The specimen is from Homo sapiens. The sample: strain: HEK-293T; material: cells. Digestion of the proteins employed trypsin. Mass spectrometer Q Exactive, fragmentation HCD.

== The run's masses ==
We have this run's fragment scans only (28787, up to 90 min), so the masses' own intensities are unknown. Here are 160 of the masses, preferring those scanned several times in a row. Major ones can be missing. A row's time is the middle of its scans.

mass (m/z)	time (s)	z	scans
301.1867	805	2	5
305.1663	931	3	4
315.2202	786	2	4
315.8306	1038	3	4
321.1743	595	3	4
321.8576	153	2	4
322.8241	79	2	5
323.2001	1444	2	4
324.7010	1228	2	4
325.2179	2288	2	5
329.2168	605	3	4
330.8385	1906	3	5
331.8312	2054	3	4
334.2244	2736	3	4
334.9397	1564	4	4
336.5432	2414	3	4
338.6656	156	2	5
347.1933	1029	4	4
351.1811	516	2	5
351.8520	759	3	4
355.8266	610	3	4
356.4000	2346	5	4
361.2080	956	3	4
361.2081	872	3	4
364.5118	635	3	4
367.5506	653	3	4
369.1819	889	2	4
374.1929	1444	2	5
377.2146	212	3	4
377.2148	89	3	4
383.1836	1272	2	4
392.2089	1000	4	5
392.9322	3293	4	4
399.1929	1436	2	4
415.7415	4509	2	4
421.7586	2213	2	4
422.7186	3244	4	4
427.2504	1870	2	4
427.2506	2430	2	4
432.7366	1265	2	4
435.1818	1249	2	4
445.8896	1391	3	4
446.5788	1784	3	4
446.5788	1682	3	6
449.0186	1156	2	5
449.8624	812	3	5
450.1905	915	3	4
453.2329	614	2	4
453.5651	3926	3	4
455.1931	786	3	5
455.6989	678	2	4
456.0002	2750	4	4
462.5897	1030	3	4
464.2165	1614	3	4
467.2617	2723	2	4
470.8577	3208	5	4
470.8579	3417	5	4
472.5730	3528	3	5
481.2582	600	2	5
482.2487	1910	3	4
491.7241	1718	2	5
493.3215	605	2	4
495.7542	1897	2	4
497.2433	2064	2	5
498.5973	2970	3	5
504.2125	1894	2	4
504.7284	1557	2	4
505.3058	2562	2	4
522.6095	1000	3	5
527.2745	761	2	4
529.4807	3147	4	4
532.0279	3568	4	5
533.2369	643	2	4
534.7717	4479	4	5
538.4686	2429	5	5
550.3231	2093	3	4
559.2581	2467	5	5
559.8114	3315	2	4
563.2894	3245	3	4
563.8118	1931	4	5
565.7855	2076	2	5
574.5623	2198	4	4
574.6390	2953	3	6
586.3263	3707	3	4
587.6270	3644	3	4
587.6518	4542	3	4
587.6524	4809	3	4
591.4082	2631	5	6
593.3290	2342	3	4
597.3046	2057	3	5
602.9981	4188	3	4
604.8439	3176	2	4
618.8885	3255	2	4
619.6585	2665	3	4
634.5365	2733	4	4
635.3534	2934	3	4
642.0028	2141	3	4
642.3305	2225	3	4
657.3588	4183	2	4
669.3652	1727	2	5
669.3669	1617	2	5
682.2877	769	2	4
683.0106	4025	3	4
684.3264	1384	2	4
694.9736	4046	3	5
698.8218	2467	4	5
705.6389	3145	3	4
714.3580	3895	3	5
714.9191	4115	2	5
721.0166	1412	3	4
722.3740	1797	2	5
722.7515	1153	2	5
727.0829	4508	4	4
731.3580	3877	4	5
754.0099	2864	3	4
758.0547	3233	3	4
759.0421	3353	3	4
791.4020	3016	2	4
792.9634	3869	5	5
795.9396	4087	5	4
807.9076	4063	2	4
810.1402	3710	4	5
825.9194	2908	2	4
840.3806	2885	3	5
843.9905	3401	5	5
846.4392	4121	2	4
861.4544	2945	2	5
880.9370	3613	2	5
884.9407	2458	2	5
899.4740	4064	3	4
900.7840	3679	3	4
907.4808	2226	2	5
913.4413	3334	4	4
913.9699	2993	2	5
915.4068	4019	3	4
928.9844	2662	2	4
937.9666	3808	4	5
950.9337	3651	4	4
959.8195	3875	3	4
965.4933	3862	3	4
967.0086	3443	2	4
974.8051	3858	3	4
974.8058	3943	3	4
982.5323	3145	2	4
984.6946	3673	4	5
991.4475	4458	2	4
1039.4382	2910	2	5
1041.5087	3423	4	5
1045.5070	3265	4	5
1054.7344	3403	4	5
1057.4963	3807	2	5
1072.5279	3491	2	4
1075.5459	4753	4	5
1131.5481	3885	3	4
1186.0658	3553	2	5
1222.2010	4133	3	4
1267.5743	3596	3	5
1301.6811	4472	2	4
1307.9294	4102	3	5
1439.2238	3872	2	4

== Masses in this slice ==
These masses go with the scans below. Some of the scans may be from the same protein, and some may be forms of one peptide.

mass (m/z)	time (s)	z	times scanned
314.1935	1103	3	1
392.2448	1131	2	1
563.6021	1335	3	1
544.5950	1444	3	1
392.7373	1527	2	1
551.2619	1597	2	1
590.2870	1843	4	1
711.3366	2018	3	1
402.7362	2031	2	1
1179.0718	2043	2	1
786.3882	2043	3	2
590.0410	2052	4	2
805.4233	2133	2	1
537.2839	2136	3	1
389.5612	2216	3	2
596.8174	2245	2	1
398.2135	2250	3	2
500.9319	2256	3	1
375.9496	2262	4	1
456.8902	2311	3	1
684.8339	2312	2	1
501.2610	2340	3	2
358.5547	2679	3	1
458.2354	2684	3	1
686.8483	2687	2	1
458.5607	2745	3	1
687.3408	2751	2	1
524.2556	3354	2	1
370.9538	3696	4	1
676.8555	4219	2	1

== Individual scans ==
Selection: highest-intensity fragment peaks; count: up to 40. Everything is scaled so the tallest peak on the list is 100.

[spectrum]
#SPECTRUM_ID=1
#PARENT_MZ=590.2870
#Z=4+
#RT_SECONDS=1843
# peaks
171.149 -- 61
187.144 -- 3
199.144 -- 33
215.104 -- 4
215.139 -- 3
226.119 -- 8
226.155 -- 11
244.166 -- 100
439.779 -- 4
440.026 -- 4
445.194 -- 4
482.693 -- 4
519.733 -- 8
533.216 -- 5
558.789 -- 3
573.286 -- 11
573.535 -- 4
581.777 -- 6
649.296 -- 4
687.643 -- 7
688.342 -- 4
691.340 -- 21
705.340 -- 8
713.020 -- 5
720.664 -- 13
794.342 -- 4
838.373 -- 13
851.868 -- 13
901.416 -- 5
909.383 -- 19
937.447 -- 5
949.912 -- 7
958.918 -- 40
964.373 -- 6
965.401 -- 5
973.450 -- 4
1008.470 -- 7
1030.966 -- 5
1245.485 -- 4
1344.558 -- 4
Sequences that fit:
1. VVVDGSGQC(cam)HSTDTVKN(deam)TLDPK [80%]
Ion assignments: 171.149 -> a(2) | 187.144 -> int TL-CO | 199.144 -> b(2) | 215.104 -> int VD | 215.139 -> int TL | 226.155 -> y(2)-H2O | 244.166 -> y(2) | 445.194 -> int N(deam)TLD | 649.296 -> y(18)³⁺ | 687.643 -> y(19)³⁺ | 688.342 -> y(6) | 720.664 -> y(20)³⁺ | 901.416 -> y(16)²⁺ | 973.450 -> y(18)²⁺ | 1030.966 -> y(19)²⁺

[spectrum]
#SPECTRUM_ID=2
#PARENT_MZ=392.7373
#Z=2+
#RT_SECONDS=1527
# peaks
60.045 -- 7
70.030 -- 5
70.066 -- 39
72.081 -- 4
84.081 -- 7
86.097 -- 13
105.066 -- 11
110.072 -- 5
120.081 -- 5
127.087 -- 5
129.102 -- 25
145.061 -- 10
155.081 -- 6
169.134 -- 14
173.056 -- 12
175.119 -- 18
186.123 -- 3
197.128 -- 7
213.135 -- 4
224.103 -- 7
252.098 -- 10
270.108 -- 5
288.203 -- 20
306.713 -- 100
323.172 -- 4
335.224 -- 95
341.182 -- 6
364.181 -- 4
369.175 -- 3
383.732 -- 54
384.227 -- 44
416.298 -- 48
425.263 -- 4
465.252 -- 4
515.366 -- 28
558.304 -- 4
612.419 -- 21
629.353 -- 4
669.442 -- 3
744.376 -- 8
Sequences that fit:
1. N(deam)GPVKLR [99%]
Ion assignments: 70.066 -> P immonium | 72.081 -> V immonium | 84.081 -> K-NH3 immonium | 86.097 -> L/I immonium | 127.087 -> int GP-CO | 145.061 -> a(2) | 155.081 -> int GP | 169.134 -> int PV-CO | 173.056 -> b(2) | 175.119 -> y(1) | 197.128 -> int PV | 252.098 -> b(3)-H2O | 270.108 -> b(3) | 288.203 -> y(2) | 306.713 -> y(5)²⁺ | 335.224 -> y(6)²⁺ | 341.182 -> a(4) | 369.175 -> b(4) | 383.732 -> precursor-H2O²⁺ | 384.227 -> precursor-NH3²⁺ | 416.298 -> y(3) | 515.366 -> y(4) | 612.419 -> y(5) | 669.442 -> y(6)

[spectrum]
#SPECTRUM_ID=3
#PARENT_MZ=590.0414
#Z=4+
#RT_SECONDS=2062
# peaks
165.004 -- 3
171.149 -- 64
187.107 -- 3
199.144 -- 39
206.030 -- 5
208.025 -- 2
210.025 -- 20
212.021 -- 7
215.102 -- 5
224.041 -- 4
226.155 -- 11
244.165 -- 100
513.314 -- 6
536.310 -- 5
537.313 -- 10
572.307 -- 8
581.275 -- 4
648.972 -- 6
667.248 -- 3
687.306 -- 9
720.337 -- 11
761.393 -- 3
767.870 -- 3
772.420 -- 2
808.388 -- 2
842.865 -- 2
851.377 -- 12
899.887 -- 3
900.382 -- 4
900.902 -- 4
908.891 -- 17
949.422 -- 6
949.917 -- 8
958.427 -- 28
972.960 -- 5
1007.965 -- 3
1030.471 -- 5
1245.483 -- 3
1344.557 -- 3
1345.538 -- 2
Sequences that fit:
1. VVVDGSGQC(cam)HSTDTVKNTLDPK [60%]
Ion assignments: 171.149 -> a(2) | 187.107 -> int VD-CO | 199.144 -> b(2) | 215.102 -> int VD | 226.155 -> y(2)-H2O | 244.165 -> y(2) | 648.972 -> y(18)³⁺ | 720.337 -> y(20)³⁺ | 808.388 -> y(14)²⁺ | 972.960 -> y(18)²⁺ | 1030.471 -> y(19)²⁺

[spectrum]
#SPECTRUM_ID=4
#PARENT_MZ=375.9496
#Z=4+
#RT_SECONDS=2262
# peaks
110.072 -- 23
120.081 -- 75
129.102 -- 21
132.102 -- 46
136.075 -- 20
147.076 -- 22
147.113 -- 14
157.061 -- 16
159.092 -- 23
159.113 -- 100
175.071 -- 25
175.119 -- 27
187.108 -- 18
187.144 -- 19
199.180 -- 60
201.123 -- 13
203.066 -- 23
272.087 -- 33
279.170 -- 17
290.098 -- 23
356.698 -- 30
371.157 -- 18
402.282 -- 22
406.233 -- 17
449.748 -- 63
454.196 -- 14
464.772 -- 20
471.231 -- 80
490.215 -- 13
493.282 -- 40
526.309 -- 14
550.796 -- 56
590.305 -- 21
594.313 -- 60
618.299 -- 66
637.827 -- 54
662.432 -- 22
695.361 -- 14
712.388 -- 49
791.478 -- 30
Sequences that fit:
1. SDSVTISVWNHKK [99%]
Ion assignments: 110.072 -> H immonium | 129.102 -> y(1)-H2O | 147.113 -> y(1) | 159.092 -> W immonium | 175.071 -> a(2) | 203.066 -> b(2) | 272.087 -> b(3)-H2O | 290.098 -> b(3) | 356.698 -> y(5)²⁺ | 371.157 -> b(4)-H2O | 406.233 -> y(6)²⁺ | 449.748 -> y(7)²⁺ | 490.215 -> b(5) | 526.309 -> y(4) | 695.361 -> y(5)-NH3 | 712.388 -> y(5)

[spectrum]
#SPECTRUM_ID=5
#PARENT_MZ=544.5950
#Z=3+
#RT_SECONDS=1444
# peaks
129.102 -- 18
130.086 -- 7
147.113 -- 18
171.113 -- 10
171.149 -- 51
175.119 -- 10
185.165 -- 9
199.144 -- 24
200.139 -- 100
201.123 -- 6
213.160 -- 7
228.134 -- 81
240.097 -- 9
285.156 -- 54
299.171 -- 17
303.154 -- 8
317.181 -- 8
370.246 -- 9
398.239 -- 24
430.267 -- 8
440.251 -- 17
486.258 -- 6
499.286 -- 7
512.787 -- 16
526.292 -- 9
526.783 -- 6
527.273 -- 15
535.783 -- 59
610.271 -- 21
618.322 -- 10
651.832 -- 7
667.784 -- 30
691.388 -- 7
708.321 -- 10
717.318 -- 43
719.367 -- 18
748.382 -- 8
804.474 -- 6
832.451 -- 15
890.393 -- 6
Sequences that fit:
1. VVVDGSGQCHSTDTVK [90%]
Ion assignments: 129.102 -> y(1)-H2O | 130.086 -> y(1)-NH3 | 147.113 -> y(1) | 171.149 -> a(2) | 199.144 -> b(2) | 610.271 -> y(12)²⁺ | 667.784 -> y(13)²⁺ | 717.318 -> y(14)²⁺

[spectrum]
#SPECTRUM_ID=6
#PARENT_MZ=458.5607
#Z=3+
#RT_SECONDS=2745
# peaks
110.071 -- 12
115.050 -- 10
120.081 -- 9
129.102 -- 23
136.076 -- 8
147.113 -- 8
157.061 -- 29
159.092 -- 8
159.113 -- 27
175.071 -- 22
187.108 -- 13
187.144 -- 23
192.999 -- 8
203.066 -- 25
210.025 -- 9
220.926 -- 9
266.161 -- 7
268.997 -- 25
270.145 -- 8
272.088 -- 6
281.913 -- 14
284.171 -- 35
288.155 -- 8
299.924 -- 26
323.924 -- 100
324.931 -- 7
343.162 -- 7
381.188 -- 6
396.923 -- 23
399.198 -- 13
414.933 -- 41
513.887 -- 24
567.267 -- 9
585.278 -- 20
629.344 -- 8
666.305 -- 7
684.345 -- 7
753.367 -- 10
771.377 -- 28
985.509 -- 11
Against scan 4, the neutral mass is about 127.11 Da lighter. Shared peaks include scan 4's b(2) and y(1). Moved by the same mass: that scan's y(4) to 399.198 (y(3) here), y(5) to 585.278 (y(4) here).
Sequences that fit:
1. SDSVTISVWN(deam)HK [99%]
Ion assignments: 110.071 -> H immonium | 129.102 -> y(1)-H2O | 147.113 -> y(1) | 159.092 -> W immonium | 175.071 -> a(2) | 203.066 -> b(2) | 266.161 -> y(2)-H2O | 270.145 -> int SVT-H2O | 272.088 -> b(3)-H2O | 284.171 -> y(2) | 288.155 -> int SVT | 381.188 -> y(3)-H2O | 399.198 -> y(3) | 567.267 -> y(4)-H2O | 585.278 -> y(4) | 684.345 -> y(5) | 753.367 -> y(6)-H2O | 771.377 -> y(6) | 985.509 -> y(8)

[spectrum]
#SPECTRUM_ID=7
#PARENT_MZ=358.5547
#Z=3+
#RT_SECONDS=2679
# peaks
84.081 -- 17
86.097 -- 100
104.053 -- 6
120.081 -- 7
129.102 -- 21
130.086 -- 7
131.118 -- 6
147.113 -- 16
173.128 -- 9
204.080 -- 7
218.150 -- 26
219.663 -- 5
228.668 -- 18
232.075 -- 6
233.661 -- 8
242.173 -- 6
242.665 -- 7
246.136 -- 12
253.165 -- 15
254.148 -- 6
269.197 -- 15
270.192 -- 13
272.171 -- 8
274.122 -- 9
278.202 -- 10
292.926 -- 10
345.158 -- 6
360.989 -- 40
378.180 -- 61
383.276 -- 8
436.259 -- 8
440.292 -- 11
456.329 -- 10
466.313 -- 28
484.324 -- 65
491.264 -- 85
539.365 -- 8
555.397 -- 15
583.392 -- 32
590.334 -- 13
Sequences that fit:
1. IRLTVLC(cam)AK [50%]
2. LRLTVLC(cam)AK [50%]
Ion assignments, taking the likeliest candidate: 84.081 -> K-NH3 immonium | 86.097 -> L/I immonium | 129.102 -> y(1)-H2O | 130.086 -> y(1)-NH3 | 147.113 -> y(1) | 204.080 -> int C(cam)A-CO | 218.150 -> y(2) | 232.075 -> int C(cam)A | 233.661 -> b(4)-H2O²⁺ | 242.665 -> b(4)²⁺ | 246.136 -> y(4)²⁺ | 253.165 -> b(2)-NH3 | 270.192 -> b(2) | 274.122 -> int LC(cam) | 345.158 -> int LC(cam)A | 378.180 -> y(3) | 383.276 -> b(3) | 456.329 -> a(4) | 466.313 -> b(4)-H2O | 484.324 -> b(4) | 491.264 -> y(4) | 555.397 -> a(5) | 583.392 -> b(5) | 590.334 -> y(5)

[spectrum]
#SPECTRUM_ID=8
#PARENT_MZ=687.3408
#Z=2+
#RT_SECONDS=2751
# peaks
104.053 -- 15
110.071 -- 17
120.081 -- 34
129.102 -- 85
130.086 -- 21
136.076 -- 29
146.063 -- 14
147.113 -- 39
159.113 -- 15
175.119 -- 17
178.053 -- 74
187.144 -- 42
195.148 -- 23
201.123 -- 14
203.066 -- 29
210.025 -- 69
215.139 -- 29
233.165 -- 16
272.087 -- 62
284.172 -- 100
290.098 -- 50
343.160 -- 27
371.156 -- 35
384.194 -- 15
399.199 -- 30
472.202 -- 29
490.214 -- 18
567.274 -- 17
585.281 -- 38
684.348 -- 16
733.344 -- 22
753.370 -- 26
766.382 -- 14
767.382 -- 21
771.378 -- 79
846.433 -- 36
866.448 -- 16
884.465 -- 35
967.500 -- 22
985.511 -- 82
Same neutral mass as scan 6, at another charge and at about the same time. The peaks in common include that scan's b(2), y(1), y(2), y(3), y(4), y(5), y(6) and y(8).
Sequences that fit:
1. SDSVTISVWN(deam)HK [99%]
Ion assignments: 110.071 -> H immonium | 129.102 -> y(1)-H2O | 130.086 -> y(1)-NH3 | 147.113 -> y(1) | 187.144 -> int TI-CO | 201.123 -> int VT | 203.066 -> b(2) | 215.139 -> int TI | 272.087 -> b(3)-H2O | 284.172 -> y(2) | 290.098 -> b(3) | 371.156 -> b(4)-H2O | 399.199 -> y(3) | 472.202 -> b(5)-H2O | 490.214 -> b(5) | 585.281 -> y(4) | 684.348 -> y(5) | 753.370 -> y(6)-H2O | 771.378 -> y(6) | 866.448 -> y(7)-H2O | 884.465 -> y(7) | 967.500 -> y(8)-H2O | 985.511 -> y(8)

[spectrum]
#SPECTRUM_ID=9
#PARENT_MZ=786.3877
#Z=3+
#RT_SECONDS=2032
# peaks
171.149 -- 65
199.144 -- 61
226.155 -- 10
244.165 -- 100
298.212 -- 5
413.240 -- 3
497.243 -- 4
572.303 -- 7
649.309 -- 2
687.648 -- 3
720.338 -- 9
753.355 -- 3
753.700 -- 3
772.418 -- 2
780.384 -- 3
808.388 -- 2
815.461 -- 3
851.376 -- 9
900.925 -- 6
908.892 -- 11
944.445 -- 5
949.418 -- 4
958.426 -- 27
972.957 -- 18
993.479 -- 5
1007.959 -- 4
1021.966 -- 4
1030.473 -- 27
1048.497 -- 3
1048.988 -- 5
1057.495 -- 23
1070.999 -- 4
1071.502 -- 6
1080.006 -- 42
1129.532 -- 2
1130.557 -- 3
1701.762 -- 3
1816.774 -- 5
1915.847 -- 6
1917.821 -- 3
Relative to scan 5, the neutral mass is about 725.38 Da heavier. The peaks in common include that scan's b(2). Moved by the same mass, divided by the ion's charge: that scan's y(12)²⁺ to 972.957 (y(18)²⁺ here), y(13)²⁺ to 1030.473 (y(19)²⁺ here), y(14)²⁺ to 1080.006 (y(20)²⁺ here).
Sequences that fit:
1. VVVDGSGQC(cam)HSTDTVKNTLDPK [90%]
Ion assignments: 171.149 -> a(2) | 199.144 -> b(2) | 226.155 -> y(2)-H2O | 244.165 -> y(2) | 298.212 -> b(3) | 413.240 -> b(4) | 720.338 -> y(20)³⁺ | 780.384 -> precursor-H2O³⁺ | 808.388 -> y(14)²⁺ | 815.461 -> y(7) | 900.925 -> y(16)²⁺ | 944.445 -> y(17)²⁺ | 972.957 -> y(18)²⁺ | 1021.966 -> y(19)-NH3²⁺ | 1030.473 -> y(19)²⁺ | 1048.497 -> b(20)-H2O²⁺ | 1048.988 -> b(20)-NH3²⁺ | 1057.495 -> b(20)²⁺ | 1070.999 -> y(20)-H2O²⁺ | 1071.502 -> y(20)-NH3²⁺ | 1080.006 -> y(20)²⁺ | 1129.532 -> y(21)²⁺

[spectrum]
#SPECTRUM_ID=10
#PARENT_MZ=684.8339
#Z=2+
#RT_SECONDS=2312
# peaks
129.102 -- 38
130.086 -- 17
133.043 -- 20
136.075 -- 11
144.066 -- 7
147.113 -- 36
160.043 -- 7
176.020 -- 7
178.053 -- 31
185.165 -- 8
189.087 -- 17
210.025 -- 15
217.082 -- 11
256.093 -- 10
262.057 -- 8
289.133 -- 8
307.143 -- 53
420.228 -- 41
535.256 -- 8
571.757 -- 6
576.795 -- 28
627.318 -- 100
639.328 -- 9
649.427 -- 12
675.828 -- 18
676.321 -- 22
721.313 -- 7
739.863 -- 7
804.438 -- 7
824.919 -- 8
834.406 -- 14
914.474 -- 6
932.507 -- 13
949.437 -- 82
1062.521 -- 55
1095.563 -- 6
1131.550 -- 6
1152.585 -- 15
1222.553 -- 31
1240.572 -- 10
Sequences that fit:
1. DTGYQRLDLC(cam)K [99%]
Ion assignments: 129.102 -> y(1)-H2O | 130.086 -> y(1)-NH3 | 133.043 -> C(cam) immonium | 136.075 -> Y immonium | 147.113 -> y(1) | 189.087 -> a(2) | 217.082 -> b(2) | 256.093 -> b(3)-H2O | 289.133 -> y(2)-H2O | 307.143 -> y(2) | 420.228 -> y(3) | 535.256 -> y(4) | 576.795 -> y(9)²⁺ | 627.318 -> y(10)²⁺ | 675.828 -> precursor-H2O²⁺ | 676.321 -> precursor-NH3²⁺ | 804.438 -> y(6) | 834.406 -> b(7) | 949.437 -> b(8) | 1062.521 -> b(9) | 1095.563 -> y(8) | 1152.585 -> y(9) | 1222.553 -> b(10)

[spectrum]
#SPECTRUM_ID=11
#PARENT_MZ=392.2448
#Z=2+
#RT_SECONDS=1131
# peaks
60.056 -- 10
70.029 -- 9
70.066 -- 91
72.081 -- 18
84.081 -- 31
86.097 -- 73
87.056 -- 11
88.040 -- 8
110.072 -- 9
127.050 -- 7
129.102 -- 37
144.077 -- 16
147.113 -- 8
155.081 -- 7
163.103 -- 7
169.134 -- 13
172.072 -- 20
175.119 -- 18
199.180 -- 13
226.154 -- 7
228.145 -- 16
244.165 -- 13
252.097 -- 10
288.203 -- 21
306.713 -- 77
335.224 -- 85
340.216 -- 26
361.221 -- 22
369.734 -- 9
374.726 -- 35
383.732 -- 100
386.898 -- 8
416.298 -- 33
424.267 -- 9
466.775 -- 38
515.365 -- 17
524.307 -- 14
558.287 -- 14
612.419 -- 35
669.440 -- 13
Compared with scan 2, this peptide measures about 0.99 Da lighter. Shared peaks include that scan's y(1), y(2), y(3), y(4), y(5), y(5)²⁺, y(6) and y(6)²⁺. Shifted by that mass: that scan's b(2) to 172.072.
Sequences that fit:
1. NGPVKLR [99%]
Ion assignments: 70.066 -> P immonium | 72.081 -> V immonium | 84.081 -> K-NH3 immonium | 86.097 -> L/I immonium | 87.056 -> a(1) | 144.077 -> a(2) | 155.081 -> int GP | 172.072 -> b(2) | 175.119 -> y(1) | 252.097 -> b(3)-NH3 | 288.203 -> y(2) | 306.713 -> y(5)²⁺ | 335.224 -> y(6)²⁺ | 383.732 -> precursor-NH3²⁺ | 416.298 -> y(3) | 515.365 -> y(4) | 612.419 -> y(5) | 669.440 -> y(6)

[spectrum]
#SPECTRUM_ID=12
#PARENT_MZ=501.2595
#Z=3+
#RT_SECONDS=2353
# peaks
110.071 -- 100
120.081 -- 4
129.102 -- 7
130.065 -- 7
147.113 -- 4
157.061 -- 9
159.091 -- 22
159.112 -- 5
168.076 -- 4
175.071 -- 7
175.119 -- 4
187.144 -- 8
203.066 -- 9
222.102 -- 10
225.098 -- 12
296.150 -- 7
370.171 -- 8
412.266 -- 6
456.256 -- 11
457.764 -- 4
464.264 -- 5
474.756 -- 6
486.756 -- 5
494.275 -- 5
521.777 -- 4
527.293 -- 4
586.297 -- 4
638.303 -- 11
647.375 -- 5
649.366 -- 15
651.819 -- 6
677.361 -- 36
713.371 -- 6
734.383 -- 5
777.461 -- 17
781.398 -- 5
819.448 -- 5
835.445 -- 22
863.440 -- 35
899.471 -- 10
Compared with scan 4, the neutral mass is about 0.99 Da heavier. Recurring here: scan 4's b(2) and y(1). Moved by the same mass: that scan's y(4) to 527.293, y(5) to 713.371.
Sequences that fit:
1. SDSVTISVWN(deam)HKK [80%]
Ion assignments: 110.071 -> H immonium | 129.102 -> y(1)-H2O | 147.113 -> y(1) | 159.091 -> W immonium | 175.071 -> a(2) | 203.066 -> b(2) | 412.266 -> y(3) | 527.293 -> y(4) | 713.371 -> y(5) | 899.471 -> y(7)

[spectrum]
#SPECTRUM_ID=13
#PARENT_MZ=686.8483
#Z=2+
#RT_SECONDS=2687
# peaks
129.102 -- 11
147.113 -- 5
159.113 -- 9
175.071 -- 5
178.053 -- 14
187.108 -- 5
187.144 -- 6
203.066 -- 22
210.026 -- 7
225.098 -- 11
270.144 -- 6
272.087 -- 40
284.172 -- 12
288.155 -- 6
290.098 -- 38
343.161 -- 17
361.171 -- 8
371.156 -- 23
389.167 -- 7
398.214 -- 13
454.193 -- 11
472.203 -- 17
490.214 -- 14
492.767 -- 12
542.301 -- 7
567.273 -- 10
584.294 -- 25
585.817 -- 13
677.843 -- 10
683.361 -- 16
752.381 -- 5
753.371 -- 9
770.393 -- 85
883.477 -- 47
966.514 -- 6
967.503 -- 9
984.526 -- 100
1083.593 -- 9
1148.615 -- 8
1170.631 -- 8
Compared with scan 6, this peptide measures about 0.98 Da lighter. Recurring here: that scan's b(2), y(1) and y(2). Moved by the same mass: that scan's y(3) to 398.214, y(4) to 584.294, y(5) to 683.361, y(6) to 770.393, y(8) to 984.526.
Sequences that fit:
1. SDSVTISVWNHK [99%]
Ion assignments: 129.102 -> y(1)-H2O | 147.113 -> y(1) | 159.113 -> int SV-CO | 175.071 -> a(2) | 187.108 -> int SV | 203.066 -> b(2) | 270.144 -> int SVT-H2O | 272.087 -> b(3)-H2O | 284.172 -> y(2) | 288.155 -> int SVT | 290.098 -> b(3) | 361.171 -> a(4) | 371.156 -> b(4)-H2O | 389.167 -> b(4) | 398.214 -> y(3) | 472.203 -> b(5)-H2O | 490.214 -> b(5) | 492.767 -> y(8)²⁺ | 542.301 -> y(9)²⁺ | 567.273 -> y(4)-NH3 | 584.294 -> y(4) | 585.817 -> y(10)²⁺ | 677.843 -> precursor-H2O²⁺ | 683.361 -> y(5) | 752.381 -> y(6)-H2O | 753.371 -> y(6)-NH3 | 770.393 -> y(6) | 883.477 -> y(7) | 966.514 -> y(8)-H2O | 967.503 -> y(8)-NH3 | 984.526 -> y(8) | 1083.593 -> y(9) | 1170.631 -> y(10)

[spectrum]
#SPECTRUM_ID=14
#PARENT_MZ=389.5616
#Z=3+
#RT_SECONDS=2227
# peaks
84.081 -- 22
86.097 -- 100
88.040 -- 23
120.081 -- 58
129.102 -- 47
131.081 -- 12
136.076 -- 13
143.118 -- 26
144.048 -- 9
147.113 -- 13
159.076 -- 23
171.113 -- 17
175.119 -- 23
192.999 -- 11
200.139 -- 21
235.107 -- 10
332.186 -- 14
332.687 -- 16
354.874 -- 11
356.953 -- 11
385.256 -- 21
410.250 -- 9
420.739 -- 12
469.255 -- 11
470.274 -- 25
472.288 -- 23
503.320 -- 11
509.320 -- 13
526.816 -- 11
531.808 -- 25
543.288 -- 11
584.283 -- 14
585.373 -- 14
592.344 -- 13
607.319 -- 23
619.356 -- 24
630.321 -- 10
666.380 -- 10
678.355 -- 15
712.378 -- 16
Sequences that fit:
1. NLVKKDFFR [99%]
Ion assignments: 84.081 -> K-NH3 immonium | 86.097 -> L/I immonium | 88.040 -> D immonium | 120.081 -> F immonium | 175.119 -> y(1) | 200.139 -> a(2) | 420.739 -> y(6)²⁺ | 469.255 -> y(3) | 470.274 -> y(7)²⁺ | 526.816 -> y(8)²⁺ | 584.283 -> y(4) | 712.378 -> y(5)

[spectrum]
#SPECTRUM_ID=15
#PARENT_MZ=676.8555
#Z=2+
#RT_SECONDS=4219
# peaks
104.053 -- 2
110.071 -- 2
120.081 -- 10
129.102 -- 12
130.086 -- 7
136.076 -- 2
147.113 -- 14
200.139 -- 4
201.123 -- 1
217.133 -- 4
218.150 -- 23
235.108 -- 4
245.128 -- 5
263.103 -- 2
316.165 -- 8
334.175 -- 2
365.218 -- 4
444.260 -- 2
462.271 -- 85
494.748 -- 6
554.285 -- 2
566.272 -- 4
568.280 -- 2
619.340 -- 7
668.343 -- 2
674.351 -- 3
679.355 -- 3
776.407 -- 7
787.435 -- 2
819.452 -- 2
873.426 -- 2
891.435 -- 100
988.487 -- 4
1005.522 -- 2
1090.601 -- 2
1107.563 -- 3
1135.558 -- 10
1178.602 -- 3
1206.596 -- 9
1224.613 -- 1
Sequences that fit:
1. DFFRLPDPFAK [99%]
Ion assignments: 120.081 -> F immonium | 129.102 -> y(1)-H2O | 130.086 -> y(1)-NH3 | 147.113 -> y(1) | 200.139 -> y(2)-H2O | 201.123 -> y(2)-NH3 | 217.133 -> int PF-CO | 218.150 -> y(2) | 235.108 -> a(2) | 245.128 -> int PF | 263.103 -> b(2) | 316.165 -> int PFA | 365.218 -> y(3) | 444.260 -> y(4)-H2O | 462.271 -> y(4) | 494.748 -> b(8)²⁺ | 566.272 -> b(4) | 568.280 -> b(9)²⁺ | 619.340 -> y(10)²⁺ | 668.343 -> precursor-NH3²⁺ | 674.351 -> y(6) | 679.355 -> b(5) | 776.407 -> b(6) | 787.435 -> y(7) | 873.426 -> b(7)-H2O | 891.435 -> b(7) | 988.487 -> b(8) | 1090.601 -> y(9) | 1107.563 -> a(9) | 1135.558 -> b(9) | 1178.602 -> a(10) | 1206.596 -> b(10)

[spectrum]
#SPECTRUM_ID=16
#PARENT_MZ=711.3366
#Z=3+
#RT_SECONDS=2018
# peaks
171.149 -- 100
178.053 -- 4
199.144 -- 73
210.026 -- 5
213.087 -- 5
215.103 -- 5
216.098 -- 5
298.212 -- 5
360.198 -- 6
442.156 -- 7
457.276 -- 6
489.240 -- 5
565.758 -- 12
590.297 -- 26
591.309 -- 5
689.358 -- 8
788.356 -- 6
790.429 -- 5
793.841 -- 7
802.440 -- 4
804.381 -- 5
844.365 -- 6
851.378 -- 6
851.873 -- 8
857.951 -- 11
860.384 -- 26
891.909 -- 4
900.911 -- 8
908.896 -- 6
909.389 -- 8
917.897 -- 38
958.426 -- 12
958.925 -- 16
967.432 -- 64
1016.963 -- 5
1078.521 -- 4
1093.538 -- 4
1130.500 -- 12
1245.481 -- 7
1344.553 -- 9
Relative to scan 9, this peptide measures about 225.15 Da lighter. Recurring here: scan 9's b(2) and b(3). Shifted by that mass, divided by the ion's charge: that scan's y(16)²⁺ to 788.356 (y(14)²⁺ here), y(18)²⁺ to 860.384 (y(16)²⁺ here), y(19)²⁺ to 917.897 (y(17)²⁺ here), y(20)²⁺ to 967.432 (y(18)²⁺ here), y(21)²⁺ to 1016.963 (y(19)²⁺ here).
Sequences that fit:
1. VVVDGSGQC(cam)HSTDTVKNTLD [90%]
Ion assignments: 171.149 -> a(2) | 199.144 -> b(2) | 215.103 -> int VD | 216.098 -> int NT | 298.212 -> b(3) | 457.276 -> int KNTL | 788.356 -> y(14)²⁺ | 790.429 -> y(7) | 851.378 -> y(16)-H2O²⁺ | 851.873 -> y(16)-NH3²⁺ | 860.384 -> y(16)²⁺ | 908.896 -> y(17)-H2O²⁺ | 909.389 -> y(17)-NH3²⁺ | 917.897 -> y(17)²⁺ | 958.426 -> y(18)-H2O²⁺ | 958.925 -> y(18)-NH3²⁺ | 967.432 -> y(18)²⁺ | 1016.963 -> y(19)²⁺ | 1093.538 -> y(10)

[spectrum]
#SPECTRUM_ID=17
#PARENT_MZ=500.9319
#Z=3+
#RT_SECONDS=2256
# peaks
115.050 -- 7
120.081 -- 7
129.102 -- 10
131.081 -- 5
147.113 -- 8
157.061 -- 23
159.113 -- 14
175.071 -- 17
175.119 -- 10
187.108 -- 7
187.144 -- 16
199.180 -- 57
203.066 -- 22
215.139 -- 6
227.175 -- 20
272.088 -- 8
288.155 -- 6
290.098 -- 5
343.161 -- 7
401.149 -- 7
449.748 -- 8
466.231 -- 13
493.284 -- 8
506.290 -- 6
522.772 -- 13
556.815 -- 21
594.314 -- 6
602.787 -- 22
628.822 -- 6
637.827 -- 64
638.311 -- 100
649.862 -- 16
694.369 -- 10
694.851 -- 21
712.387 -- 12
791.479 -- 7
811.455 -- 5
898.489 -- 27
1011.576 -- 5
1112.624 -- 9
The same neutral mass as scan 4, in a different charge state and at about the same time. Shared peaks include scan 4's b(2), b(3), y(1), y(5) and y(7)²⁺.
Sequences that fit:
1. SDSVTISVWNHKK [99%]
Ion assignments: 129.102 -> y(1)-H2O | 147.113 -> y(1) | 175.071 -> a(2) | 203.066 -> b(2) | 272.088 -> b(3)-H2O | 288.155 -> int SVT | 290.098 -> b(3) | 449.748 -> y(7)²⁺ | 506.290 -> y(8)²⁺ | 556.815 -> y(9)²⁺ | 649.862 -> y(11)²⁺ | 712.387 -> y(5) | 811.455 -> y(6) | 898.489 -> y(7) | 1011.576 -> y(8) | 1112.624 -> y(9)

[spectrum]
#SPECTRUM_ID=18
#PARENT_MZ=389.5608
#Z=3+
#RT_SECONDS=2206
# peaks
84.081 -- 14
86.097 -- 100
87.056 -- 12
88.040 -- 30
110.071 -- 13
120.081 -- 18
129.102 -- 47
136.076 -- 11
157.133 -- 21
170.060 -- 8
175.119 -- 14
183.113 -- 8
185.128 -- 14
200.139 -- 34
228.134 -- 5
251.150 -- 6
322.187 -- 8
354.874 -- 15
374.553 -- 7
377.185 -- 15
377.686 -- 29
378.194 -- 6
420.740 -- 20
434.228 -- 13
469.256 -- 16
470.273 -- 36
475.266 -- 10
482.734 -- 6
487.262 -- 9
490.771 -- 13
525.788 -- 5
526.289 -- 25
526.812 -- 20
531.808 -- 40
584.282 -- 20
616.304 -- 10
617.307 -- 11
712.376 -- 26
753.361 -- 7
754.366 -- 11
The same precursor as scan 14 and at about the same time. Shared peaks include scan 14's y(1), y(3), y(4), y(5), y(6)²⁺, y(7)²⁺ and y(8)²⁺.
Sequences that fit:
1. NLVKKDFFR [99%]
Ion assignments: 84.081 -> K-NH3 immonium | 86.097 -> L/I immonium | 87.056 -> a(1) | 88.040 -> D immonium | 120.081 -> F immonium | 175.119 -> y(1) | 200.139 -> a(2) | 228.134 -> b(2) | 322.187 -> y(2) | 420.740 -> y(6)²⁺ | 469.256 -> y(3) | 470.273 -> y(7)²⁺ | 526.812 -> y(8)²⁺ | 584.282 -> y(4) | 712.376 -> y(5)

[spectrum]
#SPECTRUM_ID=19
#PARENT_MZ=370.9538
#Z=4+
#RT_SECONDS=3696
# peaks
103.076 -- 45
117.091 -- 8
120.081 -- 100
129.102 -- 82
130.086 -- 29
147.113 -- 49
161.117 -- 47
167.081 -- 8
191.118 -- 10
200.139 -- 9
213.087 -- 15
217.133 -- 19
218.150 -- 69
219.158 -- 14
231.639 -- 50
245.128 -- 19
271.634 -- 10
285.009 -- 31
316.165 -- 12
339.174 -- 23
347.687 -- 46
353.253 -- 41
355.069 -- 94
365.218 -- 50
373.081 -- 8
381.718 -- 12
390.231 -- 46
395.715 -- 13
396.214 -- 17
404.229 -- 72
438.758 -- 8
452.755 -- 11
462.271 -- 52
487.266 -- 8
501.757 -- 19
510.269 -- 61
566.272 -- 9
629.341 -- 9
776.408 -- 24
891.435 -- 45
Against scan 15, the neutral mass is about 128.09 Da heavier. Recurring here: scan 15's y(1), y(2), y(3) and y(4).
Sequences that fit:
1. KDFFRLPDPFAK [99%]
Ion assignments: 120.081 -> F immonium | 129.102 -> y(1)-H2O | 130.086 -> y(1)-NH3 | 147.113 -> y(1) | 200.139 -> y(2)-H2O | 213.087 -> int PD | 217.133 -> int PF-CO | 218.150 -> y(2) | 231.639 -> y(4)²⁺ | 245.128 -> int PF | 316.165 -> int PFA | 339.174 -> b(5)-NH3²⁺ | 347.687 -> b(5)²⁺ | 365.218 -> y(3) | 395.715 -> b(6)-NH3²⁺ | 404.229 -> b(6)²⁺ | 452.755 -> b(7)²⁺ | 462.271 -> y(4) | 501.757 -> b(8)-NH3²⁺ | 510.269 -> b(8)²⁺ | 566.272 -> int DFFR

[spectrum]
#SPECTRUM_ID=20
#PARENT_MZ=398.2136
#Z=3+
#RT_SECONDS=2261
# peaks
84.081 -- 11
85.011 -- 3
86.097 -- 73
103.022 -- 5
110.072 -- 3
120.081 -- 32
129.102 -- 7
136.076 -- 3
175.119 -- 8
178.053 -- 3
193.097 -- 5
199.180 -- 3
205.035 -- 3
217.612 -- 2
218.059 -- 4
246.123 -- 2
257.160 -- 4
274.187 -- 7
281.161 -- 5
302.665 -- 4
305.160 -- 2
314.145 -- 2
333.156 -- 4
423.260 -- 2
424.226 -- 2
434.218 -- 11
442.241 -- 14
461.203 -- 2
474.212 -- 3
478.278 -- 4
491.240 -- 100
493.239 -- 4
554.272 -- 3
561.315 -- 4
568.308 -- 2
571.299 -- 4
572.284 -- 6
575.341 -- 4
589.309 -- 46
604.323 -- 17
Sequences that fit:
1. KQGAGFLGC(cam)VR [99%]
Ion assignments: 84.081 -> K-NH3 immonium | 86.097 -> L/I immonium | 120.081 -> b(2)-H2O²⁺ | 175.119 -> y(1) | 217.612 -> y(3)²⁺ | 218.059 -> int GC(cam) | 246.123 -> y(4)²⁺ | 257.160 -> b(2) | 274.187 -> y(2) | 302.665 -> y(5)²⁺ | 314.145 -> int QGAG | 333.156 -> int GAGF | 424.226 -> b(5)-H2O | 434.218 -> y(3) | 442.241 -> b(5) | 474.212 -> y(4)-NH3 | 491.240 -> y(4) | 561.315 -> a(6) | 571.299 -> b(6)-H2O | 572.284 -> b(6)-NH3 | 589.309 -> b(6) | 604.323 -> y(5)

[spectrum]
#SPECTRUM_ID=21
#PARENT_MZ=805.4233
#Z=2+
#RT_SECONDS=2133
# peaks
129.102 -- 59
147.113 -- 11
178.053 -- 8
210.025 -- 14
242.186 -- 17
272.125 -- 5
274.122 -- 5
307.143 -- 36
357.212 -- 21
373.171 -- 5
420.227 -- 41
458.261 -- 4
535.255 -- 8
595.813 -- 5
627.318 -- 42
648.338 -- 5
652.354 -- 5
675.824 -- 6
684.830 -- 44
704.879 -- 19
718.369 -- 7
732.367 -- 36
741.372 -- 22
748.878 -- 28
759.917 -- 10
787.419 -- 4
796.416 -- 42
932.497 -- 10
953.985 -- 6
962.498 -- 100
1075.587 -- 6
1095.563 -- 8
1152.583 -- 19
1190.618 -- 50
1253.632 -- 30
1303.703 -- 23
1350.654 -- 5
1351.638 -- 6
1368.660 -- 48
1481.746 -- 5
Against scan 10, this peptide measures about 241.18 Da heavier. Recurring here: that scan's y(1), y(2), y(3), y(4), y(8), y(9) and y(10)²⁺. Shifted by that mass: that scan's b(2) to 458.261 (b(4) here), b(7) to 1075.587 (b(9) here), b(8) to 1190.618 (b(10) here), b(9) to 1303.703 (b(11) here).
Sequences that fit:
1. LKDTGYQRLDLC(cam)K [99%]
Ion assignments: 129.102 -> y(1)-H2O | 147.113 -> y(1) | 242.186 -> b(2) | 274.122 -> int LC(cam) | 307.143 -> y(2) | 357.212 -> b(3) | 420.227 -> y(3) | 458.261 -> b(4) | 535.255 -> y(4) | 595.813 -> b(10)²⁺ | 627.318 -> y(10)²⁺ | 648.338 -> y(5) | 652.354 -> b(11)²⁺ | 675.824 -> y(11)-H2O²⁺ | 684.830 -> y(11)²⁺ | 732.367 -> b(12)²⁺ | 748.878 -> y(12)²⁺ | 787.419 -> y(6)-NH3 | 796.416 -> precursor-H2O²⁺ | 932.497 -> y(7) | 962.498 -> b(8) | 1075.587 -> b(9) | 1095.563 -> y(8) | 1152.583 -> y(9) | 1190.618 -> b(10) | 1253.632 -> y(10) | 1303.703 -> b(11) | 1350.654 -> y(11)-H2O | 1351.638 -> y(11)-NH3 | 1368.660 -> y(11)

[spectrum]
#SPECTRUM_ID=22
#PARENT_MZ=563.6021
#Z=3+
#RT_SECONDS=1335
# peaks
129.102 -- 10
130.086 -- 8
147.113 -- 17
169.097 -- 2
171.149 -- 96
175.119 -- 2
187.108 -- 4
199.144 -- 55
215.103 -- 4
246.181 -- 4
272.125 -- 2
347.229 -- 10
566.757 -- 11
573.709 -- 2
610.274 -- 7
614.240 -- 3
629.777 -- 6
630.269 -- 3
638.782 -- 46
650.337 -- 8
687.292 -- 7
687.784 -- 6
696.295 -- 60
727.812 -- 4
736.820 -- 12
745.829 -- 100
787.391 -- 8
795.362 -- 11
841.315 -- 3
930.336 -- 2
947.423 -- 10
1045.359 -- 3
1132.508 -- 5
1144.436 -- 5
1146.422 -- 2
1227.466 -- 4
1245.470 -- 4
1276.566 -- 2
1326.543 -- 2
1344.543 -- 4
Compared with scan 5, the neutral mass is about 57.02 Da heavier. Recurring here: scan 5's b(2) and y(1). Moved by the same mass, divided by the ion's charge: scan 5's y(12)²⁺ to 638.782, y(13)²⁺ to 696.295, y(14)²⁺ to 745.829.
Sequences that fit:
1. VVVDGSGQC(cam)HSTDTVK [99%]
Ion assignments: 129.102 -> y(1)-H2O | 130.086 -> y(1)-NH3 | 147.113 -> y(1) | 171.149 -> a(2) | 187.108 -> int VD-CO | 199.144 -> b(2) | 215.103 -> int VD | 246.181 -> y(2) | 272.125 -> int VDG | 347.229 -> y(3) | 566.757 -> y(10)²⁺ | 610.274 -> y(11)²⁺ | 629.777 -> y(12)-H2O²⁺ | 630.269 -> y(12)-NH3²⁺ | 638.782 -> y(12)²⁺ | 650.337 -> y(6) | 687.292 -> y(13)-H2O²⁺ | 687.784 -> y(13)-NH3²⁺ | 696.295 -> y(13)²⁺ | 736.820 -> y(14)-H2O²⁺ | 745.829 -> y(14)²⁺ | 787.391 -> y(7) | 795.362 -> y(15)²⁺ | 947.423 -> y(8) | 1132.508 -> y(10) | 1276.566 -> y(12)

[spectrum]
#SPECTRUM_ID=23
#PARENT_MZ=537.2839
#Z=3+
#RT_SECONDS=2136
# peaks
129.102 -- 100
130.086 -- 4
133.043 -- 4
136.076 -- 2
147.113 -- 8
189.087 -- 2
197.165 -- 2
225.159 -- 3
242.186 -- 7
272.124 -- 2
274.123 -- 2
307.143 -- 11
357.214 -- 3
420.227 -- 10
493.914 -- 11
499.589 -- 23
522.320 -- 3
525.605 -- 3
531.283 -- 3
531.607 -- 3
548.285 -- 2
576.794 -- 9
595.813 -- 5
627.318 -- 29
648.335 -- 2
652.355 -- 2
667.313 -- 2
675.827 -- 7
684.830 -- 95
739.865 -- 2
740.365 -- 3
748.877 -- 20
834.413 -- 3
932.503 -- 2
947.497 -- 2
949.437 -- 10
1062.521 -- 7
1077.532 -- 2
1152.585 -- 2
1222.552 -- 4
The same neutral mass as scan 21, at another charge and at about the same time. Shared peaks include scan 21's y(2), y(3), y(5), y(7), y(9), y(10)²⁺, y(11)²⁺ and y(12)²⁺.
Sequences that fit:
1. LKDTGYQRLDLC(cam)K [99%]
Ion assignments: 129.102 -> y(1)-H2O | 130.086 -> y(1)-NH3 | 133.043 -> C(cam) immonium | 136.076 -> Y immonium | 147.113 -> y(1) | 225.159 -> b(2)-NH3 | 242.186 -> b(2) | 274.123 -> int LC(cam) | 307.143 -> y(2) | 357.214 -> b(3) | 420.227 -> y(3) | 499.589 -> y(12)³⁺ | 531.283 -> precursor-H2O³⁺ | 531.607 -> precursor-NH3³⁺ | 548.285 -> y(8)²⁺ | 576.794 -> y(9)²⁺ | 595.813 -> b(10)²⁺ | 627.318 -> y(10)²⁺ | 648.335 -> y(5) | 652.355 -> b(11)²⁺ | 675.827 -> y(11)-H2O²⁺ | 684.830 -> y(11)²⁺ | 739.865 -> y(12)-H2O²⁺ | 740.365 -> y(12)-NH3²⁺ | 748.877 -> y(12)²⁺ | 932.503 -> y(7) | 1152.585 -> y(9)

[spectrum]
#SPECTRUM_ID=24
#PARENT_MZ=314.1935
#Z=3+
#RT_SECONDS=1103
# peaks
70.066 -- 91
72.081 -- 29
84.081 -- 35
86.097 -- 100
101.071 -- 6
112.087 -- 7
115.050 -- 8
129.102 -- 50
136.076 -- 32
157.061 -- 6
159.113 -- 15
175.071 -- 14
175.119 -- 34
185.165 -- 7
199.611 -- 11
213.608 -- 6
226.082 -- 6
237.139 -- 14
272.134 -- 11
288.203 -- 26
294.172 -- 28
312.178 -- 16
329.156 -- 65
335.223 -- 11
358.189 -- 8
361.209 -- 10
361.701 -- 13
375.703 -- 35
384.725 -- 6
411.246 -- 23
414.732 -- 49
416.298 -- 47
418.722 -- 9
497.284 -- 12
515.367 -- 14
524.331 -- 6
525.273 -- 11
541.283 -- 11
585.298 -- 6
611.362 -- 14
Relative to scan 2, this peptide measures about 156.10 Da heavier. Recurring here: that scan's y(1), y(2), y(3), y(4) and y(6)²⁺. Shifted by that mass: that scan's b(2) to 329.156 (b(3) here), b(4) to 525.273 (b(5) here).
Sequences that fit:
1. RN(deam)GPVKLR [99%]
Ion assignments: 70.066 -> P immonium | 72.081 -> V immonium | 84.081 -> K-NH3 immonium | 86.097 -> L/I immonium | 112.087 -> R-NH3 immonium | 175.119 -> y(1) | 213.608 -> b(4)²⁺ | 272.134 -> b(2) | 288.203 -> y(2) | 329.156 -> b(3) | 335.223 -> y(6)²⁺ | 416.298 -> y(3) | 497.284 -> a(5) | 515.367 -> y(4) | 525.273 -> b(5)

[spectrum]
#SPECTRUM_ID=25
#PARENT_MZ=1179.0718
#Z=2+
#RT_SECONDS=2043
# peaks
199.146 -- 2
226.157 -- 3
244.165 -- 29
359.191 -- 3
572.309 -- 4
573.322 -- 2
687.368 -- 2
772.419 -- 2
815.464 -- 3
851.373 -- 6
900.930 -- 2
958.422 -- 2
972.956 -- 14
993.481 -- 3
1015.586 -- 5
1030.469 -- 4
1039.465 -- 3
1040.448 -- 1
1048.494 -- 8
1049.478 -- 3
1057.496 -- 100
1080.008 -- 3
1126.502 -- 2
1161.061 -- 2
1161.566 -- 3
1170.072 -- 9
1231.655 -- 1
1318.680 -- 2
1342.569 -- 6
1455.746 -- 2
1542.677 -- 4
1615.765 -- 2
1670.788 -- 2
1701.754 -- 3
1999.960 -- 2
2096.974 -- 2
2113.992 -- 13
The same neutral mass as scan 9, in a different charge state and at about the same time. Shared peaks include that scan's b(2), b(20)²⁺, y(2), y(7), y(16)²⁺, y(18)²⁺, y(19)²⁺ and y(20)²⁺.
Sequences that fit:
1. VVVDGSGQC(cam)HSTDTVKNTLDPK [99%]
Ion assignments: 199.146 -> b(2) | 226.157 -> y(2)-H2O | 244.165 -> y(2) | 359.191 -> y(3) | 573.322 -> y(5) | 687.368 -> y(6) | 815.464 -> y(7) | 900.930 -> y(16)²⁺ | 972.956 -> y(18)²⁺ | 1015.586 -> y(9) | 1030.469 -> y(19)²⁺ | 1039.465 -> b(10) | 1048.494 -> b(20)-H2O²⁺ | 1057.496 -> b(20)²⁺ | 1080.008 -> y(20)²⁺ | 1126.502 -> b(11) | 1170.072 -> precursor-H2O²⁺ | 1231.655 -> y(11) | 1318.680 -> y(12) | 1342.569 -> b(13) | 1455.746 -> y(13) | 1542.677 -> b(15) | 1615.765 -> y(14) | 1670.788 -> b(16) | 2096.974 -> b(20)-NH3 | 2113.992 -> b(20)

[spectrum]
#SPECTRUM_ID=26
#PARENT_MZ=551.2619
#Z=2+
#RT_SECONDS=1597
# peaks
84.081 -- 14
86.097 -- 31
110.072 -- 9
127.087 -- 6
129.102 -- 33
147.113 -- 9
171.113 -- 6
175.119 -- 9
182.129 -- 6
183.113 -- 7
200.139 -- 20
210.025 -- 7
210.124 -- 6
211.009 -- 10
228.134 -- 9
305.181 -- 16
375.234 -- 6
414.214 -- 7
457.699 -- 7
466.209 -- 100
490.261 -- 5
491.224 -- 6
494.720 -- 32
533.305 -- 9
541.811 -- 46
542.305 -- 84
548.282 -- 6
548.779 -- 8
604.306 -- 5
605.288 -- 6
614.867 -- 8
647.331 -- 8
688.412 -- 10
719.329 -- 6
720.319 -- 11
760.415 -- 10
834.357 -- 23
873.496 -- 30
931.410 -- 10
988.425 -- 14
Sequences that fit:
1. LGPNDN(deam)DTVR [55%]
2. LGPN(deam)DNDTVR [40%]
Ion assignments, taking the likeliest candidate: 86.097 -> L/I immonium | 171.113 -> b(2) | 175.119 -> y(1) | 375.234 -> y(3) | 457.699 -> y(8)-NH3²⁺ | 466.209 -> y(8)²⁺ | 490.261 -> y(4) | 494.720 -> y(9)²⁺ | 605.288 -> y(5) | 720.319 -> y(6) | 834.357 -> y(7) | 931.410 -> y(8) | 988.425 -> y(9)

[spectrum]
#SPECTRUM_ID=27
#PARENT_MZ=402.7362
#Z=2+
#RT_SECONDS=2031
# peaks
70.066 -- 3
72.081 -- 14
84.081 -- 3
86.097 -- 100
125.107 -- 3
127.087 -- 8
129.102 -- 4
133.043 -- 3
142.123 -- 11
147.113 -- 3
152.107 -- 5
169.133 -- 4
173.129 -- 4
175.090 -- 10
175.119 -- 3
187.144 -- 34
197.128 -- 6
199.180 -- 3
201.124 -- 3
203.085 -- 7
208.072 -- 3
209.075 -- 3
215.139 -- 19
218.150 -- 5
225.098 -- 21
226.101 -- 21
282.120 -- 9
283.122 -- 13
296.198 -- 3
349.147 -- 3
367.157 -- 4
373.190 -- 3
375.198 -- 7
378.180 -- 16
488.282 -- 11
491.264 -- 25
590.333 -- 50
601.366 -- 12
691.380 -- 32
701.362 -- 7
Sequences that fit:
1. LTVLC(cam)AK [99%]
Ion assignments: 72.081 -> V immonium | 84.081 -> K-NH3 immonium | 86.097 -> L/I immonium | 129.102 -> y(1)-H2O | 133.043 -> C(cam) immonium | 147.113 -> y(1) | 187.144 -> a(2) | 197.128 -> b(2)-H2O | 201.124 -> y(2)-NH3 | 215.139 -> b(2) | 218.150 -> y(2) | 296.198 -> b(3)-H2O | 373.190 -> int VLC(cam) | 378.180 -> y(3) | 491.264 -> y(4) | 590.333 -> y(5) | 691.380 -> y(6)

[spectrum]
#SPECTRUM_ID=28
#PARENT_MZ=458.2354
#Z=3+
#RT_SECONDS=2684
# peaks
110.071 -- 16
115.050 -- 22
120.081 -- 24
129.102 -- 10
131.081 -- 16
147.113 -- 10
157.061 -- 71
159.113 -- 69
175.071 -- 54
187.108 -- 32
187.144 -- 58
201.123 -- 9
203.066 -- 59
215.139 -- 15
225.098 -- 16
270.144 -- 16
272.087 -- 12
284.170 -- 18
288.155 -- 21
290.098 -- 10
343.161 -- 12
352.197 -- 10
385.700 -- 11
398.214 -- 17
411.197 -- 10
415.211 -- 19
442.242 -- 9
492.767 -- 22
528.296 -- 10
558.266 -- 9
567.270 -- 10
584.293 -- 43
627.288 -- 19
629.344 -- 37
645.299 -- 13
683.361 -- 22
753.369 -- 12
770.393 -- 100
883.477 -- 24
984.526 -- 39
Same neutral mass as scan 13, at another charge and at about the same time. Recurring here: scan 13's y(2), y(3), y(4), y(5), y(6), y(7), y(8) and y(8)²⁺.
Sequences that fit:
1. SDSVTISVWNHK [99%]
Ion assignments: 110.071 -> H immonium | 129.102 -> y(1)-H2O | 147.113 -> y(1) | 159.113 -> int SV-CO | 175.071 -> a(2) | 187.108 -> int SV | 187.144 -> int TI-CO | 201.123 -> int VT | 203.066 -> b(2) | 215.139 -> int TI | 270.144 -> int SVT-H2O | 272.087 -> b(3)-H2O | 284.170 -> y(2) | 288.155 -> int SVT | 290.098 -> b(3) | 385.700 -> y(6)²⁺ | 398.214 -> y(3) | 442.242 -> y(7)²⁺ | 492.767 -> y(8)²⁺ | 567.270 -> y(4)-NH3 | 584.293 -> y(4) | 683.361 -> y(5) | 753.369 -> y(6)-NH3 | 770.393 -> y(6) | 883.477 -> y(7) | 984.526 -> y(8)

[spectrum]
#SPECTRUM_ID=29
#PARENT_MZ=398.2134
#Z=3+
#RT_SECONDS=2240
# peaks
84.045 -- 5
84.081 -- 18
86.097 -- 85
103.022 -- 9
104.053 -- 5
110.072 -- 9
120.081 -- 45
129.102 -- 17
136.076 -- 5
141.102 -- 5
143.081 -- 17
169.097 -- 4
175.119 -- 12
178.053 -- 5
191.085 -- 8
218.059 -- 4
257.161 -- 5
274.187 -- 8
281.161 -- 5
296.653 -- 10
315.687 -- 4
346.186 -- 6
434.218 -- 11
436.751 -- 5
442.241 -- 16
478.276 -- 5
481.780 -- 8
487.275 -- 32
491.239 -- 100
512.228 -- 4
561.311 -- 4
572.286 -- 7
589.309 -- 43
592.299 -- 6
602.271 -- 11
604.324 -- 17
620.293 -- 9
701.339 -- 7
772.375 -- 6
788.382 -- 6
The same precursor as scan 20 and at about the same time. Recurring here: scan 20's b(2), b(5), b(6), y(1), y(2), y(3), y(4) and y(5).
Sequences that fit:
1. KQGAGFLGC(cam)VR [99%]
Ion assignments: 84.045 -> Q-NH3 immonium | 84.081 -> K-NH3 immonium | 86.097 -> L/I immonium | 120.081 -> b(2)-H2O²⁺ | 175.119 -> y(1) | 218.059 -> int GC(cam) | 257.161 -> b(2) | 274.187 -> y(2) | 434.218 -> y(3) | 442.241 -> b(5) | 491.239 -> y(4) | 561.311 -> a(6) | 572.286 -> b(6)-NH3 | 589.309 -> b(6) | 604.324 -> y(5)

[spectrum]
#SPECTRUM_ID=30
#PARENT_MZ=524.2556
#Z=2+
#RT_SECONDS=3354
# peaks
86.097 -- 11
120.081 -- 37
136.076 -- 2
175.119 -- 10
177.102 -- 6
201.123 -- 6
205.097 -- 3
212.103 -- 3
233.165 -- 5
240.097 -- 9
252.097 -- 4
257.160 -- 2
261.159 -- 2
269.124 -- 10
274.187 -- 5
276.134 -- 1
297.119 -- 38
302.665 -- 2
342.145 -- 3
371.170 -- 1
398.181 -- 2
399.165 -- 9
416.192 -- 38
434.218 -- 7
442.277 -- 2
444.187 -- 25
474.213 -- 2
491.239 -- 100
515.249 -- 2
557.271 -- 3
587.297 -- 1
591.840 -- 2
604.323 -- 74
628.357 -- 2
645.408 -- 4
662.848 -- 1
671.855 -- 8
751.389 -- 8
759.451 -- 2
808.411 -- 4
Compared with scan 29, the neutral mass is about 145.12 Da lighter. Shared peaks include that scan's y(1), y(2), y(3), y(4) and y(5). Shifted by that mass: scan 29's b(5) to 297.119 (b(4) here), b(6) to 444.187 (b(5) here).
Sequences that fit:
1. (pyro)-QGAGFLGC(cam)VR [99%]
Ion assignments: 86.097 -> L/I immonium | 120.081 -> F immonium | 175.119 -> y(1) | 177.102 -> int GF-CO | 205.097 -> int GF | 212.103 -> a(3) | 233.165 -> int FL-CO | 240.097 -> b(3) | 257.160 -> y(2)-NH3 | 261.159 -> int FL | 269.124 -> a(4) | 274.187 -> y(2) | 276.134 -> int AGF | 297.119 -> b(4) | 302.665 -> y(5)²⁺ | 416.192 -> a(5) | 434.218 -> y(3) | 444.187 -> b(5) | 474.213 -> y(4)-NH3 | 491.239 -> y(4) | 515.249 -> precursor-H2O²⁺ | 557.271 -> b(6) | 587.297 -> y(5)-NH3 | 604.323 -> y(5) | 751.389 -> y(6) | 808.411 -> y(7)

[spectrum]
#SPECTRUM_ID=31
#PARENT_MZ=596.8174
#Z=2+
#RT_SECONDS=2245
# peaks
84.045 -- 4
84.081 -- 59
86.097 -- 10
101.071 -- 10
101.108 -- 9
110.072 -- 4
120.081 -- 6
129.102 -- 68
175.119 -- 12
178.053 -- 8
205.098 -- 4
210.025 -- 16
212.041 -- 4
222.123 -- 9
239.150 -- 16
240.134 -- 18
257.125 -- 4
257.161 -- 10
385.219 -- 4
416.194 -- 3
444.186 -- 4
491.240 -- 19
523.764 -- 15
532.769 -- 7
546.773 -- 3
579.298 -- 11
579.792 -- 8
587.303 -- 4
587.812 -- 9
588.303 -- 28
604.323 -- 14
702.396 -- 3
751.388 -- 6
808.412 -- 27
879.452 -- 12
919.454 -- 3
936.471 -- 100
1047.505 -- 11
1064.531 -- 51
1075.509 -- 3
Same neutral mass as scan 20, in a different charge state and at about the same time. Shared peaks include scan 20's b(2), y(1), y(4) and y(5).
Sequences that fit:
1. KQGAGFLGC(cam)VR [99%]
Ion assignments: 84.045 -> Q-NH3 immonium | 84.081 -> K-NH3 immonium | 86.097 -> L/I immonium | 101.071 -> Q immonium | 101.108 -> a(1) | 120.081 -> F immonium | 175.119 -> y(1) | 205.098 -> int GF | 239.150 -> b(2)-H2O | 240.134 -> b(2)-NH3 | 257.125 -> int QGA | 257.161 -> b(2) | 385.219 -> b(4) | 491.240 -> y(4) | 532.769 -> y(10)²⁺ | 587.812 -> precursor-H2O²⁺ | 588.303 -> precursor-NH3²⁺ | 604.323 -> y(5) | 702.396 -> b(7) | 751.388 -> y(6) | 808.412 -> y(7) | 879.452 -> y(8) | 919.454 -> b(9) | 936.471 -> y(9) | 1047.505 -> y(10)-NH3 | 1064.531 -> y(10)

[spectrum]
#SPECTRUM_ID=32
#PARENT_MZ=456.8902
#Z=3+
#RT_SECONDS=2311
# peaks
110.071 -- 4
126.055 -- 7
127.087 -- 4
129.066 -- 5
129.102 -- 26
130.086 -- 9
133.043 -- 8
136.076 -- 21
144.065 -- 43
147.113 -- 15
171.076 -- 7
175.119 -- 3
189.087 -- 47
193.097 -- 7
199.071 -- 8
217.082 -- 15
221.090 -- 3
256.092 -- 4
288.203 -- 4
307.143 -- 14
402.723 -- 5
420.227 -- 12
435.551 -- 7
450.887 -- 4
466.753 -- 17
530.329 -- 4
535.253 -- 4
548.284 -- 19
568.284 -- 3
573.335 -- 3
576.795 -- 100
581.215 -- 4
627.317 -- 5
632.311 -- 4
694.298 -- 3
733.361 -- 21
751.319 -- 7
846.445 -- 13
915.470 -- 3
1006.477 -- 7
Same neutral mass as scan 10, in a different charge state and at about the same time. Shared peaks include that scan's b(2), y(1), y(2), y(3), y(4), y(9)²⁺ and y(10)²⁺.
Sequences that fit:
1. DTGYQRLDLC(cam)K [99%]
Ion assignments: 129.102 -> y(1)-H2O | 130.086 -> y(1)-NH3 | 133.043 -> C(cam) immonium | 136.076 -> Y immonium | 147.113 -> y(1) | 189.087 -> a(2) | 193.097 -> int GY-CO | 199.071 -> b(2)-H2O | 217.082 -> b(2) | 221.090 -> int GY | 256.092 -> b(3)-H2O | 307.143 -> y(2) | 402.723 -> y(6)²⁺ | 420.227 -> y(3) | 450.887 -> precursor-H2O³⁺ | 466.753 -> y(7)²⁺ | 535.253 -> y(4) | 548.284 -> y(8)²⁺ | 568.284 -> y(9)-NH3²⁺ | 576.795 -> y(9)²⁺ | 627.317 -> y(10)²⁺ | 915.470 -> y(7)-NH3

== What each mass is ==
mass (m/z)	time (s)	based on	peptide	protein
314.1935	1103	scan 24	RN(deam)GPVKLR	SMURF2
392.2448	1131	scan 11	NGPVKLR	SMURF2
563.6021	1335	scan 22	VVVDGSGQC(cam)HSTDTVK	SMURF2
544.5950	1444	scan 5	VVVDGSGQCHSTDTVK	SMURF2
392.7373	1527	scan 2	N(deam)GPVKLR	SMURF2
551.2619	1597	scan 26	LGPNDN(deam)DTVR (site uncertain)	SMURF2
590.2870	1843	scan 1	VVVDGSGQC(cam)HSTDTVKN(deam)TLDPK (uncertain)	SMURF2, if the peptide is right
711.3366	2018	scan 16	VVVDGSGQC(cam)HSTDTVKNTLD	SMURF2
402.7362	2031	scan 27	LTVLC(cam)AK	SMURF2 (or a close relative)
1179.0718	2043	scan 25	VVVDGSGQC(cam)HSTDTVKNTLDPK	SMURF2
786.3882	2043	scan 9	VVVDGSGQC(cam)HSTDTVKNTLDPK	SMURF2
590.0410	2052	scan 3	VVVDGSGQC(cam)HSTDTVKNTLDPK (uncertain)	SMURF2, if the peptide is right
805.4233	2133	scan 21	LKDTGYQRLDLC(cam)K	SMURF2 (or a close relative)
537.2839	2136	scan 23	LKDTGYQRLDLC(cam)K	SMURF2 (or a close relative)
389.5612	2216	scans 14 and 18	NLVKKDFFR	SMURF2
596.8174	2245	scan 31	KQGAGFLGC(cam)VR	SMURF2 (or a close relative)
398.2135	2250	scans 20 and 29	KQGAGFLGC(cam)VR	SMURF2 (or a close relative)
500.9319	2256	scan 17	SDSVTISVWNHKK	SMURF2
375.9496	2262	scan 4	SDSVTISVWNHKK	SMURF2
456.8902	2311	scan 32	DTGYQRLDLC(cam)K	SMURF2 (or a close relative)
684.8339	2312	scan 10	DTGYQRLDLC(cam)K	SMURF2 (or a close relative)
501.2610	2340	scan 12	SDSVTISVWN(deam)HKK (uncertain)	SMURF2, if the peptide is right
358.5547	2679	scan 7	IRLTVLC(cam)AK (I or L uncertain)	SMURF2 (or a close relative)
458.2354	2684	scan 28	SDSVTISVWNHK	SMURF2
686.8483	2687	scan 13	SDSVTISVWNHK	SMURF2
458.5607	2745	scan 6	SDSVTISVWN(deam)HK	SMURF2
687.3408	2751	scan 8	SDSVTISVWN(deam)HK	SMURF2
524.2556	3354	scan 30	(pyro)-QGAGFLGC(cam)VR	SMURF2 (or a close relative)
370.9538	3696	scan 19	KDFFRLPDPFAK	SMURF2 (or a close relative)
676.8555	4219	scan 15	DFFRLPDPFAK	SMURF2 (or a close relative)

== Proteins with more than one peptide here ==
- Scans 2, 4, 5, 6, 7, 8, 9, 10, 11, 13, 14, 15, 16, 17, 18, 19, 20, 21, 22, 23, 24, 25, 26, 27, 28, 29, 30, 31 and 32: 17 peptides of E3 ubiquitin-protein ligase SMURF2 (SMURF2, Q9HAU4). These scans cover residues 8-60, 72-84, 88-98 and 107-129 of its 748 residues. 8 of the peptides could also come from a close relative. Scans 1, 3 and 12 may belong here too.